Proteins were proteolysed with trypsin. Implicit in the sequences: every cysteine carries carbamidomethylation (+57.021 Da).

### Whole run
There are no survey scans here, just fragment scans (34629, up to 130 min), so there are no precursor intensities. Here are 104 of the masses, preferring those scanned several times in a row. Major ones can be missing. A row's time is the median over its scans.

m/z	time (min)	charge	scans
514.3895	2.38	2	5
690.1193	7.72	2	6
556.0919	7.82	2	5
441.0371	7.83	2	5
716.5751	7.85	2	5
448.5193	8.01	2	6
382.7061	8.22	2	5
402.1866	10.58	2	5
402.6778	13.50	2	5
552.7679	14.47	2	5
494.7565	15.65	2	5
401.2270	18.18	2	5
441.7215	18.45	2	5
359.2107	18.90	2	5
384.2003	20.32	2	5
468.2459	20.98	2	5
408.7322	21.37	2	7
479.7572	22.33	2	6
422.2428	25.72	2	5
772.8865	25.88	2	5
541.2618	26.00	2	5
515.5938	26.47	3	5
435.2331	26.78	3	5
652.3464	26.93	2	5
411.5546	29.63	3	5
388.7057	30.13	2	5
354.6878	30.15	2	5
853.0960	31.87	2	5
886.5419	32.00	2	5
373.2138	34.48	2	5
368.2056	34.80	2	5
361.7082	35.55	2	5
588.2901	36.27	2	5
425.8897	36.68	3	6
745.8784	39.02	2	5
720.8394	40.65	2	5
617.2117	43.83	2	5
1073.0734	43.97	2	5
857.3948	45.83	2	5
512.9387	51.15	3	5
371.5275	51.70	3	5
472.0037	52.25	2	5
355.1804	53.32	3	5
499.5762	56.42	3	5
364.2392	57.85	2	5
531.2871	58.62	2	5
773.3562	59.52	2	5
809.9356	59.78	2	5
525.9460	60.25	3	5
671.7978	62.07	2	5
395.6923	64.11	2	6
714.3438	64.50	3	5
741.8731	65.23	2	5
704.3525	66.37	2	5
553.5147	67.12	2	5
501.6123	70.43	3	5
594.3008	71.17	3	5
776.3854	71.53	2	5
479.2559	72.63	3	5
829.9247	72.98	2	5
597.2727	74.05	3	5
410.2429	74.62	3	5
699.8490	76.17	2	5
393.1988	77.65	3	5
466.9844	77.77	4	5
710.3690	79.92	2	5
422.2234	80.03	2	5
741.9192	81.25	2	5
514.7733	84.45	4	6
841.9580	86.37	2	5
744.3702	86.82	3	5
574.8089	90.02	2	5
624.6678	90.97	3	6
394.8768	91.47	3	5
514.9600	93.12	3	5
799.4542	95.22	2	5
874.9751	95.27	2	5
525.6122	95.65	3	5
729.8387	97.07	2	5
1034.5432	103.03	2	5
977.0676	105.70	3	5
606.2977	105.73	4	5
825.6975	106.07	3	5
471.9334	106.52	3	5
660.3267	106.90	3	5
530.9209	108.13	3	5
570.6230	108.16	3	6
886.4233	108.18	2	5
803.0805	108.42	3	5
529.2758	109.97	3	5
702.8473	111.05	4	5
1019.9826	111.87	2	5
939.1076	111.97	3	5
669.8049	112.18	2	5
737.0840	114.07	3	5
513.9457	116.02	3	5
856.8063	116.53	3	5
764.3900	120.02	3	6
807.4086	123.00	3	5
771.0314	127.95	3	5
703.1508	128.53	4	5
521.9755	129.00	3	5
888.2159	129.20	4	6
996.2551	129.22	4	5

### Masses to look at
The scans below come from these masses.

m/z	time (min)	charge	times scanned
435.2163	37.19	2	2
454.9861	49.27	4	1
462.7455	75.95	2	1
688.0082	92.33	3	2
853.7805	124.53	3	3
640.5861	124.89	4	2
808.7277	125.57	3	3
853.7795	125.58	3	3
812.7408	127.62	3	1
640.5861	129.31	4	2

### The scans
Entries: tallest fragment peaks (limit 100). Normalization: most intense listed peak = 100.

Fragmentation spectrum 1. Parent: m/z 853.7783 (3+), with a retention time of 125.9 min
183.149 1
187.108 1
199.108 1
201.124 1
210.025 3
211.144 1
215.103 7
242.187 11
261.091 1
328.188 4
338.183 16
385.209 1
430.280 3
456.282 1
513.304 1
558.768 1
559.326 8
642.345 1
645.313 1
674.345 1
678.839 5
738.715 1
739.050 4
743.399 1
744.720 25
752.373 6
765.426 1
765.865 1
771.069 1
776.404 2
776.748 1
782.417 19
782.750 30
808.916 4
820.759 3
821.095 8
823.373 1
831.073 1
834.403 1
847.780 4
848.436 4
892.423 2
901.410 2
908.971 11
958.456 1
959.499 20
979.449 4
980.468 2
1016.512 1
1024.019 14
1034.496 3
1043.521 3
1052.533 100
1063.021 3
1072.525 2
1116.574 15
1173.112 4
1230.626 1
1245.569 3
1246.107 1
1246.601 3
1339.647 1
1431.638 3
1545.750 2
Candidate sequences:
- VDLKGETLSIFGPWRGEDEALAR - confident
Fragment assignments: 430.28 y4, 559.33 y5, 674.35 y6, 1016.51 y9, 678.84 y12 2+, 752.37 y13 2+, 808.92 y14 2+, 908.97 y16 2+, 959.50 y17 2+, 1024.02 y18 2+, 1052.53 y19 2+, 1116.57 y20 2+, 744.72 y20 3+, 1173.11 y21 2+, 782.42 y21 3+, 1230.63 y22 2+, 820.76 y22 3+, 215.10 b2, 328.19 b3, 456.28 b4, 513.30 b5, 642.35 b6, 743.40 b7, 1339.65 y12-NH3, 1043.52 y19-H2O 2+, 187.11 a2, 847.78 prec-H2O 3+, 201.12 int(LS), 242.19 int(LK), 385.21 int(EALA), 782.75 y21 3+ iso1, 821.10 y22 3+ iso1

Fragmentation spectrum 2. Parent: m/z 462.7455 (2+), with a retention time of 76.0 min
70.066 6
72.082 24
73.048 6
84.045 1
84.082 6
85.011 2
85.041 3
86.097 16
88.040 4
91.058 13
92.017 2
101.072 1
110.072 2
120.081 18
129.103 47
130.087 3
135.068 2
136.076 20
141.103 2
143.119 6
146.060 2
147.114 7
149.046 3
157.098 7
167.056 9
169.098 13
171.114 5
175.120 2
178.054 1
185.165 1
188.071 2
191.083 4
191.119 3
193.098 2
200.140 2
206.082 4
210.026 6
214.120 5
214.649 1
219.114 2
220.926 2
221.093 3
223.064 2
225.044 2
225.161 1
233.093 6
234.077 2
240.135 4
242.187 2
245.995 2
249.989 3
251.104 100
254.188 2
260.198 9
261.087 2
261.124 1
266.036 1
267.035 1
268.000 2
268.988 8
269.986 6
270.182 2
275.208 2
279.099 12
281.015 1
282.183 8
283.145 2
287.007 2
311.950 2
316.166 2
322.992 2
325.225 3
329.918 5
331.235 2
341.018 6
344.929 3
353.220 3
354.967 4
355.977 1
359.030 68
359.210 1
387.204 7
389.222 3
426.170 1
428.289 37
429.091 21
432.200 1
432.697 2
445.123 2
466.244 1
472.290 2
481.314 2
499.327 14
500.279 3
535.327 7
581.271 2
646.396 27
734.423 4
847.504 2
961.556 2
Candidate sequences:
- DYFAPAIK - confident
Fragment assignments: 147.11 y1, 260.20 y2, 331.24 y3, 428.29 y4, 214.65 y4 2+, 499.33 y5, 646.40 y6, 279.10 b2, 426.17 b3, 129.10 y1-H2O, 130.09 y1-NH3, 242.19 y2-H2O, 261.09 b2-H2O, 88.04 a1, 251.10 a2, 240.14 int(APA), 282.18 int(PAI), 316.17 int(FAP), 353.22 int(APAI), 387.20 int(FAPA), 70.07 immonium P, 84.08 immonium K-NH3, 86.10 immonium L/I, 120.08 immonium F, 136.08 immonium Y

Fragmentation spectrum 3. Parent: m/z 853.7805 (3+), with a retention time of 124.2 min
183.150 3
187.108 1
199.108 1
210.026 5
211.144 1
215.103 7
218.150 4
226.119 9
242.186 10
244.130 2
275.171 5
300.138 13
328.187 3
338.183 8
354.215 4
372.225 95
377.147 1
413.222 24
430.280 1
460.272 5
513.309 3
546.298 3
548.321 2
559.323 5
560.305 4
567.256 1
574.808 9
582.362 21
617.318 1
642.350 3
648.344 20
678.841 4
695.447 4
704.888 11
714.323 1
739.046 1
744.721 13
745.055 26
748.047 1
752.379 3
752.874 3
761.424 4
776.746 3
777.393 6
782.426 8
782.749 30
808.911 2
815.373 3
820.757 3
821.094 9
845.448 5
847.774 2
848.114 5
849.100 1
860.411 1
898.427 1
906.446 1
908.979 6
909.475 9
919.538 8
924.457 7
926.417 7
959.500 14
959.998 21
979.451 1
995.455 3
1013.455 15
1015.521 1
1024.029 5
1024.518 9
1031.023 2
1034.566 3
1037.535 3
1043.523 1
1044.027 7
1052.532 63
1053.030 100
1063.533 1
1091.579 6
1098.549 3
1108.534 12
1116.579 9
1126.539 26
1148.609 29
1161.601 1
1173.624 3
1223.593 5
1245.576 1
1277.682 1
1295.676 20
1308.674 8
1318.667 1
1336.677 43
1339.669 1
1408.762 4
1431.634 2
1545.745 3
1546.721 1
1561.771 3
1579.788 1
Same precursor as scan 1, but 2 min earlier. The peaks in common include that scan's y14 2+, y16 2+, y17 2+, y18 2+, y19 2+, y20 2+, y20 3+ and y22 3+.
Candidate sequences:
- VDLKGETLSIFGPWRGEDEALAR - confident
Fragment assignments: 430.28 y4, 559.32 y5, 860.41 y8, 678.84 y12 2+, 752.38 y13 2+, 808.91 y14 2+, 908.98 y16 2+, 959.50 y17 2+, 1024.03 y18 2+, 1052.53 y19 2+, 1116.58 y20 2+, 744.72 y20 3+, 820.76 y22 3+, 215.10 b2, 328.19 b3, 513.31 b5, 642.35 b6, 1043.52 y19-H2O 2+, 1044.03 y19-NH3 2+, 187.11 a2, 847.77 prec-H2O 3+, 848.11 prec-NH3 3+, 745.06 y20 3+ iso1, 752.87 y13 2+ iso1, 821.09 y22 3+ iso1, 909.48 y16 2+ iso1, 960.00 y17 2+ iso1, 1053.03 y19 2+ iso1

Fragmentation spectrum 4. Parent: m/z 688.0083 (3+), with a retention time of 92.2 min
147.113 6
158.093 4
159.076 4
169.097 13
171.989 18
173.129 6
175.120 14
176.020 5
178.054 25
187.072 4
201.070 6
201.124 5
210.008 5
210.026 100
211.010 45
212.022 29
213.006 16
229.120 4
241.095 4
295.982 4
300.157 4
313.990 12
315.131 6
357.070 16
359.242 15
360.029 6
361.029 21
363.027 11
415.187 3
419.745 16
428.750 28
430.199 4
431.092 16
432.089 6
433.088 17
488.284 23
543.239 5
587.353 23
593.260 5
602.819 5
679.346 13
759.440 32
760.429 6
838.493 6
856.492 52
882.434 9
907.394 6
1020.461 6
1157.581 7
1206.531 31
Candidate sequences:
- ADIDQAYKDADPATVEALR - confident
Fragment assignments: 175.12 y1, 359.24 y3, 488.28 y4, 587.35 y5, 759.44 y7, 856.49 y8, 428.75 y8 2+, 1157.58 y11, 187.07 b2, 300.16 b3, 415.19 b4, 543.24 b5, 1020.46 b9, 1206.53 b11, 158.09 y1-NH3, 419.75 y8-H2O 2+, 159.08 a2, 315.13 int(DQA)

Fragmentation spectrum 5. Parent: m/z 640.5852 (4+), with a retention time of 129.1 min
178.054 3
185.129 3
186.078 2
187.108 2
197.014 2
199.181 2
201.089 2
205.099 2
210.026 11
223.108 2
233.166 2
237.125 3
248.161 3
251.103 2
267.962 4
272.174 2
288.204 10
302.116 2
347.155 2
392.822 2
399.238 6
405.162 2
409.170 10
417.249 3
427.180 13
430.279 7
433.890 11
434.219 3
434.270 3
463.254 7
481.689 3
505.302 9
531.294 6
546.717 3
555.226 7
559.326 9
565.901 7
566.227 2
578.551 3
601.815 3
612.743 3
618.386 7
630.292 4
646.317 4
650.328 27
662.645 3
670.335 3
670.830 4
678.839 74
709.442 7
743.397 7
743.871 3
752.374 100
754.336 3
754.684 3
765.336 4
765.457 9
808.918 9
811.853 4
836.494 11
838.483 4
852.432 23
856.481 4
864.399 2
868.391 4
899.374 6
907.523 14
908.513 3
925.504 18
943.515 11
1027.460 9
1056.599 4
The same neutral mass as scan 1, at another charge, but 3 min later. The peaks in common include that scan's b7, y4, y5, y12 2+, y13 2+ and y14 2+.
Candidate sequences:
- VDLKGETLSIFGPWRGEDEALAR - fairly confident
Fragment assignments: 430.28 y4, 559.33 y5, 650.33 y11 2+, 433.89 y11 3+, 678.84 y12 2+, 752.37 y13 2+, 808.92 y14 2+, 852.43 y15 2+, 743.40 b7, 856.48 b8, 943.52 b9, 1056.60 b10, 925.50 b9-H2O, 463.25 b9-H2O 2+, 187.11 a2, 185.13 int(AL), 201.09 int(EA), 205.10 int(FG)

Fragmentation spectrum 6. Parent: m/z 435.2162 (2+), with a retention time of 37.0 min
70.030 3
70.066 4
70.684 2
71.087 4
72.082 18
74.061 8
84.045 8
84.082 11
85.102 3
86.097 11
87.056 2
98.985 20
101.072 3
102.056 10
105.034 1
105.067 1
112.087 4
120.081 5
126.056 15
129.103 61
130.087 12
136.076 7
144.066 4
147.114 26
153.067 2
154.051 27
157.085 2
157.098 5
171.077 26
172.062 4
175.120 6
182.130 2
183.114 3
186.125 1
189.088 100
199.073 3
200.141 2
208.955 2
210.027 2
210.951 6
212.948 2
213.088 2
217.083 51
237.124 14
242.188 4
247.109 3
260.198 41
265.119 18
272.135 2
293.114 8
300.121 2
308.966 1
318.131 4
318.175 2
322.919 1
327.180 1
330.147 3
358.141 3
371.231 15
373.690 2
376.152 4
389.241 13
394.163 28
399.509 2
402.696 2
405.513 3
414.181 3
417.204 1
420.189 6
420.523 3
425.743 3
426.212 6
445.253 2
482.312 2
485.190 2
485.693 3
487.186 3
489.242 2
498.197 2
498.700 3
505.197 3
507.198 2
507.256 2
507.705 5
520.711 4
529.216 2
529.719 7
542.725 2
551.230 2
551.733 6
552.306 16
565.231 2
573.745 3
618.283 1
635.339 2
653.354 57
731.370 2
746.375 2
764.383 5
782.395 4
Candidate sequences:
- SETYELK - confident
Fragment assignments: 147.11 y1, 260.20 y2, 389.24 y3, 552.31 y4, 653.35 y5, 327.18 y5 2+, 782.40 y6, 217.08 b2, 318.13 b3, 129.10 y1-H2O, 130.09 y1-NH3, 242.19 y2-H2O, 371.23 y3-H2O, 635.34 y5-H2O, 318.18 y5-H2O 2+, 764.38 y6-H2O, 199.07 b2-H2O, 300.12 b3-H2O, 189.09 a2, 426.21 prec-H2O 2+, 237.12 int(TY-CO), 247.11 int(TY-H2O), 265.12 int(TY), 293.11 int(YE), 376.15 int(ETY-H2O), 394.16 int(ETY), 74.06 immonium T, 84.05 immonium E-H2O, 84.08 immonium K-NH3, 86.10 immonium L/I, 102.06 immonium E, 136.08 immonium Y

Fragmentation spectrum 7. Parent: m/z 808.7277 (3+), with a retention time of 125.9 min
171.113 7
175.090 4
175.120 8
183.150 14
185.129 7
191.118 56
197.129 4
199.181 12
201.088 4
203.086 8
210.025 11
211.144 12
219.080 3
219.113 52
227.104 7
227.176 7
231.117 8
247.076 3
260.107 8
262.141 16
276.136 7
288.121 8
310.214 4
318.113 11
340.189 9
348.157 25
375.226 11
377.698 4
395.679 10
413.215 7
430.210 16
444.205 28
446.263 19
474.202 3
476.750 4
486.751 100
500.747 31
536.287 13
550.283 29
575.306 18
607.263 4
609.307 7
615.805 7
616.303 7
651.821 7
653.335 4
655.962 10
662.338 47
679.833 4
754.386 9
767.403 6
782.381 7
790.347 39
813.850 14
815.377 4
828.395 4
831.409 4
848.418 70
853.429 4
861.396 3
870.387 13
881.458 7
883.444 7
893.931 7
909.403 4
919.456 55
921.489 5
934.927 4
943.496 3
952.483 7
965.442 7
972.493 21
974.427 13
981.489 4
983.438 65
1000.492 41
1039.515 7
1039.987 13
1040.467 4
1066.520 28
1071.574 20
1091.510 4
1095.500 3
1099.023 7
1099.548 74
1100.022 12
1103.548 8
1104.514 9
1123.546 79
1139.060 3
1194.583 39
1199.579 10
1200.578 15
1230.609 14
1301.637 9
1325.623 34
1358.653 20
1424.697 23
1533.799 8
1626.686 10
Candidate sequences:
- FAEDGRNPIVMAGFAWSEALDK - confident
Fragment assignments: 262.14 y2, 375.23 y3, 446.26 y4, 575.31 y5, 662.34 y6, 848.42 y7, 919.46 y8, 1066.52 y9, 1123.55 y10, 1194.58 y11, 1325.62 y12, 1424.70 y13, 1103.55 y20 2+, 1139.06 y21 2+, 219.11 b2, 348.16 b3, 790.35 b7, 395.68 b7 2+, 444.21 b8 2+, 1000.49 b9, 500.75 b9 2+, 1099.55 b10, 550.28 b10 2+, 1230.61 b11, 615.81 b11 2+, 1301.64 b12, 1358.65 b13, 679.83 b13 2+, 972.49 y18-H2O 2+, 191.12 a2, 175.09 int(MA-CO), 183.15 int(PI-CO), 185.13 int(AL), 201.09 int(AE), 203.09 int(MA), 211.14 int(PI), 231.12 int(VM), 260.11 int(MAG), 276.14 int(AGF), 288.12 int(SEA), 310.21 int(PIV), 474.20 int(AWSE), 616.30 b11 2+ iso1

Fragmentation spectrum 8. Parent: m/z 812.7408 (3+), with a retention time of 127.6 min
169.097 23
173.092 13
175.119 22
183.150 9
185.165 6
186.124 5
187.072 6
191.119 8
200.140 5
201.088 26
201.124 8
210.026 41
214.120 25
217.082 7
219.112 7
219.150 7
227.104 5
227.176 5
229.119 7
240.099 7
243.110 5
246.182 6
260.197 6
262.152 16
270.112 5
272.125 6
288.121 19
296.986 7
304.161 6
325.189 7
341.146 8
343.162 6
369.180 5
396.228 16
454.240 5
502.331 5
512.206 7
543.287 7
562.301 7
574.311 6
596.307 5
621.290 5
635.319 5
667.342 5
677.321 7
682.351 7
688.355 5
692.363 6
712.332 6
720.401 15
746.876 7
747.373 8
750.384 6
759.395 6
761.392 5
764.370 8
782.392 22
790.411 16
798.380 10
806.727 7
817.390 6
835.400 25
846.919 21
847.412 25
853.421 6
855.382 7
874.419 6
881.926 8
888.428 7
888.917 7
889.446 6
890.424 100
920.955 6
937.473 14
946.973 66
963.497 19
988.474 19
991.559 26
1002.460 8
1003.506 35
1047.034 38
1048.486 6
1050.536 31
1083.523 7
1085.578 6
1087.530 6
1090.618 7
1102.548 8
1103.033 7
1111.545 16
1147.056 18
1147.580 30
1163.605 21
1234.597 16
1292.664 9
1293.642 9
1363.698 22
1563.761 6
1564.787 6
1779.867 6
Candidate sequences:
- AAAESLLSEAEAELSKAEMLESR as its M+1 isotope - confident
Fragment assignments: 175.12 y1, 262.15 y2, 635.32 y5, 764.37 y6, 835.40 y7, 963.50 y8, 1050.54 y9, 1163.61 y10, 1292.66 y11, 1363.70 y12, 682.35 y12 2+, 746.88 y13 2+, 1563.76 y14, 782.39 y14 2+, 846.92 y15 2+, 1779.87 y16, 890.42 y16 2+, 946.97 y17 2+, 1003.51 y18 2+, 1047.03 y19 2+, 1111.55 y20 2+, 1147.06 y21 2+, 214.12 b3, 343.16 b4, 543.29 b6, 1087.53 b21 2+, 817.39 y7-H2O, 881.93 y16-NH3 2+, 1102.55 y20-H2O 2+, 1103.03 y20-NH3 2+, 186.12 a3, 806.73 prec-NH3 3+, 173.09 int(AE-CO), 200.14 int(KA), 201.09 int(AE), 201.12 int(SL), 217.08 int(ES), 227.18 int(LL), 270.11 int(AES-H2O), 272.13 int(AAE), 288.12 int(AES), 747.37 y13 2+ iso1

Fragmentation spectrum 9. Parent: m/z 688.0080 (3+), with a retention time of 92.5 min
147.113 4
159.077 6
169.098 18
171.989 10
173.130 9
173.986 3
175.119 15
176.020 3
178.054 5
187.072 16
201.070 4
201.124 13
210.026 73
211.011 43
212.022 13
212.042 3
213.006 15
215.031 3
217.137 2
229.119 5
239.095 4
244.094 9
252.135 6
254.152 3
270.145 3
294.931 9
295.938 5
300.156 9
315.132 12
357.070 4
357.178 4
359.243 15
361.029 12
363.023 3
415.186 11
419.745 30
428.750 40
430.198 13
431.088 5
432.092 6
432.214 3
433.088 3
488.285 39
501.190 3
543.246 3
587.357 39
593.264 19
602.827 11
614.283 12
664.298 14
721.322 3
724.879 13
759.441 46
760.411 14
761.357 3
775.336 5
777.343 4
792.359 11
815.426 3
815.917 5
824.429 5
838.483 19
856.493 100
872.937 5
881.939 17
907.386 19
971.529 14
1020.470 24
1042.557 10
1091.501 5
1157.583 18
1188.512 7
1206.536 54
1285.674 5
Same precursor as scan 4 and at about the same time. Recurring here: that scan's y1, y3, y4, y5, y7, y8, y8 2+ and y11.
Candidate sequences:
- ADIDQAYKDADPATVEALR - confident
Fragment assignments: 175.12 y1, 359.24 y3, 488.29 y4, 587.36 y5, 759.44 y7, 856.49 y8, 428.75 y8 2+, 971.53 y9, 1042.56 y10, 1157.58 y11, 1285.67 y12, 724.88 y13 2+, 824.43 y15 2+, 881.94 y16 2+, 187.07 b2, 300.16 b3, 415.19 b4, 543.25 b5, 614.28 b6, 777.34 b7, 1020.47 b9, 1091.50 b10, 1206.54 b11, 838.48 y8-H2O, 419.75 y8-H2O 2+, 815.43 y15-H2O 2+, 815.92 y15-NH3 2+, 872.94 y16-H2O 2+, 1188.51 b11-H2O, 159.08 a2, 169.10 int(PA), 173.13 int(TV-CO), 201.12 int(TV), 229.12 int(DI), 244.09 int(DQ), 252.14 int(PAT-H2O), 270.15 int(PAT), 315.13 int(DQA), 357.18 int(IDQ), 430.20 int(KDAD)

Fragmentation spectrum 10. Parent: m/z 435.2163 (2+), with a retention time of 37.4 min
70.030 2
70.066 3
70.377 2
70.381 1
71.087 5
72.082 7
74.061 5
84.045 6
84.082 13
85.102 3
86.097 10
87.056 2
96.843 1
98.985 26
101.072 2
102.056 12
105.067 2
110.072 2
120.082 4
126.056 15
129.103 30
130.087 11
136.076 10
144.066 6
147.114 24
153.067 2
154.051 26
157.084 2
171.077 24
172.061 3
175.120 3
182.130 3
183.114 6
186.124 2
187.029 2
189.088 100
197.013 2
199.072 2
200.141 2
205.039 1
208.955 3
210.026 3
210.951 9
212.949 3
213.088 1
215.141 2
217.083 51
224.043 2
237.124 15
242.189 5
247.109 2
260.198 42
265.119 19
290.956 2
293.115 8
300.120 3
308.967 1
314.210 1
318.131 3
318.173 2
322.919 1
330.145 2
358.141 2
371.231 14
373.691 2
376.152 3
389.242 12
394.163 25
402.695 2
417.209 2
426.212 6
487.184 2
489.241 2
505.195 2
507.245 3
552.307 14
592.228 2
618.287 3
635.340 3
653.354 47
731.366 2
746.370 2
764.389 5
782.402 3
Same precursor as scan 6 and at about the same time. The peaks in common include scan 6's b2, b3, y1, y2, y3, y4, y5 and y6.
Candidate sequences:
- SETYELK - confident
Fragment assignments: 147.11 y1, 260.20 y2, 389.24 y3, 552.31 y4, 653.35 y5, 782.40 y6, 217.08 b2, 318.13 b3, 129.10 y1-H2O, 130.09 y1-NH3, 242.19 y2-H2O, 371.23 y3-H2O, 635.34 y5-H2O, 318.17 y5-H2O 2+, 764.39 y6-H2O, 199.07 b2-H2O, 300.12 b3-H2O, 592.23 b5-H2O, 189.09 a2, 426.21 prec-H2O 2+, 237.12 int(TY-CO), 247.11 int(TY-H2O), 265.12 int(TY), 293.12 int(YE), 376.15 int(ETY-H2O), 394.16 int(ETY), 507.25 int(TYEL), 74.06 immonium T, 84.05 immonium E-H2O, 84.08 immonium K-NH3, 86.10 immonium L/I, 102.06 immonium E, 136.08 immonium Y

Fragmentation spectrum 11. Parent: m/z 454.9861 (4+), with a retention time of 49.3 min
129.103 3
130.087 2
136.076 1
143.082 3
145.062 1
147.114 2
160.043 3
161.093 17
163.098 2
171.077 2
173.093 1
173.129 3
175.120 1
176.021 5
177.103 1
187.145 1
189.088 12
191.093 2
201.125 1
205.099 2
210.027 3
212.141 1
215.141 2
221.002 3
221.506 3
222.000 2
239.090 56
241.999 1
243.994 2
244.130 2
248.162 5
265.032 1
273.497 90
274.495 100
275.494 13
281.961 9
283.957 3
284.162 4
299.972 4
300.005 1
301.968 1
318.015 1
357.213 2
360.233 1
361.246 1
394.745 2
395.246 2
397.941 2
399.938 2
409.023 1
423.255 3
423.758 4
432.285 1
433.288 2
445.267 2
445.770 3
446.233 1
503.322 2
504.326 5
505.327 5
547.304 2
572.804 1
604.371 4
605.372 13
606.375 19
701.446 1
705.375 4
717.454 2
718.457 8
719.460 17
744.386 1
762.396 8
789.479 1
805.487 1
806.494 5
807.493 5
Candidate sequences:
- M(+15.99)EEAARHSTALTALTAK - fairly confident
Fragment assignments: 147.11 y1, 432.29 y4, 503.32 y5, 604.37 y6, 717.45 y7, 129.10 y1-H2O, 130.09 y1-NH3, 201.13 y2-NH3

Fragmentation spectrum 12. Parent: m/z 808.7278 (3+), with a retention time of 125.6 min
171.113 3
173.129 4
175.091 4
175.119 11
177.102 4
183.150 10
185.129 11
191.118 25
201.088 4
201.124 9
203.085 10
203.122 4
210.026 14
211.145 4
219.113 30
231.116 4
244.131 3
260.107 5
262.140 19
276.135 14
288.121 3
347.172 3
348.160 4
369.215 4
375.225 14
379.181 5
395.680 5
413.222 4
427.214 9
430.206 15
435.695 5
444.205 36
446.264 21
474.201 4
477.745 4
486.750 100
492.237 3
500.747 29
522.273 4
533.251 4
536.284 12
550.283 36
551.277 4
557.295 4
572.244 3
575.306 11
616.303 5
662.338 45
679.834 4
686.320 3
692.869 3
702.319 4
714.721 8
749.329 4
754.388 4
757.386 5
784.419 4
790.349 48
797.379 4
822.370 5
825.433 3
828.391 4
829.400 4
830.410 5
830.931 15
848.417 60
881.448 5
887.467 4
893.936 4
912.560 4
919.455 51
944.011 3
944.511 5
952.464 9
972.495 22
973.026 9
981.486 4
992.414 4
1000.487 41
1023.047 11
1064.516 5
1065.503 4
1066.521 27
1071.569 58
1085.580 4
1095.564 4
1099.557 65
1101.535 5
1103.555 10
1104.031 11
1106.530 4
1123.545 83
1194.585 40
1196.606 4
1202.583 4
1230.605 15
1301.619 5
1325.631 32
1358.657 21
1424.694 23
Same precursor as scan 7 and at about the same time. The peaks in common include that scan's y6, y7, y8, y9, y10, y11, y12 and y13.
Candidate sequences:
- FAEDGRNPIVMAGFAWSEALDK - confident
Fragment assignments: 262.14 y2, 375.23 y3, 446.26 y4, 575.31 y5, 662.34 y6, 848.42 y7, 919.46 y8, 1066.52 y9, 1123.55 y10, 1194.59 y11, 1325.63 y12, 1424.69 y13, 219.11 b2, 348.16 b3, 790.35 b7, 395.68 b7 2+, 444.21 b8 2+, 1000.49 b9, 500.75 b9 2+, 1099.56 b10, 550.28 b10 2+, 1230.61 b11, 1358.66 b13, 679.83 b13 2+, 244.13 y2-H2O, 557.30 y5-H2O, 830.41 y7-H2O, 1106.53 y10-NH3, 972.50 y18-H2O 2+, 435.70 b8-NH3 2+, 492.24 b9-NH3 2+, 191.12 a2, 1071.57 a10, 175.09 int(MA-CO), 183.15 int(PI-CO), 185.13 int(AL), 201.09 int(AE), 203.09 int(MA), 203.12 int(VM-CO), 211.15 int(PI), 231.12 int(VM), 260.11 int(MAG), 276.14 int(AGF), 288.12 int(SEA), 347.17 int(AGFA), 474.20 int(AWSE)

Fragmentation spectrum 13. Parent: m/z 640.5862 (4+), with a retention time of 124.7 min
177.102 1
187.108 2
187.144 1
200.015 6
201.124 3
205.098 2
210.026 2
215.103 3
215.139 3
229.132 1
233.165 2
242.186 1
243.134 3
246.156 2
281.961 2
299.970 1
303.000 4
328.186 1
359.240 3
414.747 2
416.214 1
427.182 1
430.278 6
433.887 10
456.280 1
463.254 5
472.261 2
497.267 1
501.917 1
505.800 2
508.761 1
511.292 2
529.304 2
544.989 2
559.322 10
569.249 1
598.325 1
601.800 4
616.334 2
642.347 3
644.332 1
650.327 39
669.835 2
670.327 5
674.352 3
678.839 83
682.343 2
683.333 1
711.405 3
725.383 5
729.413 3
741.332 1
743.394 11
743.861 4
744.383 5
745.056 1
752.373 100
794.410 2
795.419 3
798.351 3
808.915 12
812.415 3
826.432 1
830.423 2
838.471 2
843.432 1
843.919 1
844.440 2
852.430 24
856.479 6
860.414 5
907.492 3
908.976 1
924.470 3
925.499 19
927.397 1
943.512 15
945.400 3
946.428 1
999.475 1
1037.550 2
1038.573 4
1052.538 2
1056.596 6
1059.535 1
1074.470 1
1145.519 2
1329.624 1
Same neutral mass as scan 1, at another charge. The peaks in common include that scan's y4, y5, y6, y12 2+, y13 2+, y14 2+, y16 2+ and y19 2+.
Candidate sequences:
- VDLKGETLSIFGPWRGEDEALAR - confident
Fragment assignments: 246.16 y2, 359.24 y3, 430.28 y4, 559.32 y5, 674.35 y6, 860.41 y8, 508.76 y9 2+, 601.80 y10 2+, 650.33 y11 2+, 433.89 y11 3+, 678.84 y12 2+, 752.37 y13 2+, 501.92 y13 3+, 808.92 y14 2+, 852.43 y15 2+, 908.98 y16 2+, 1052.54 y19 2+, 215.10 b2, 328.19 b3, 456.28 b4, 642.35 b6, 743.39 b7, 856.48 b8, 943.51 b9, 472.26 b9 2+, 1056.60 b10, 229.13 y2-NH3, 669.84 y12-H2O 2+, 670.33 y12-NH3 2+, 743.86 y13-NH3 2+, 843.43 y15-H2O 2+, 843.92 y15-NH3 2+, 725.38 b7-H2O, 838.47 b8-H2O, 925.50 b9-H2O, 463.25 b9-H2O 2+, 187.11 a2, 177.10 int(FG-CO), 187.14 int(TL-CO), 201.12 int(LS), 205.10 int(FG), 215.14 int(TL), 242.19 int(LK), 416.21 int(KGET), 497.27 int(GPWR), 741.33 int(PWRGED)

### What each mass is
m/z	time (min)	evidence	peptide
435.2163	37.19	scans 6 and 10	SETYELK
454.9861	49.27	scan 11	M(+15.99)EEAARHSTALTALTAK
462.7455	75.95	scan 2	DYFAPAIK
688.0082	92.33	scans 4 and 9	ADIDQAYKDADPATVEALR
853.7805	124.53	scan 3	VDLKGETLSIFGPWRGEDEALAR
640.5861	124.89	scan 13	VDLKGETLSIFGPWRGEDEALAR
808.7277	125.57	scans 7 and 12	FAEDGRNPIVMAGFAWSEALDK
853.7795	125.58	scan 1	VDLKGETLSIFGPWRGEDEALAR
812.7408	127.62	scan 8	AAAESLLSEAEAELSKAEMLESR as its M+1 isotope
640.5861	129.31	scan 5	VDLKGETLSIFGPWRGEDEALAR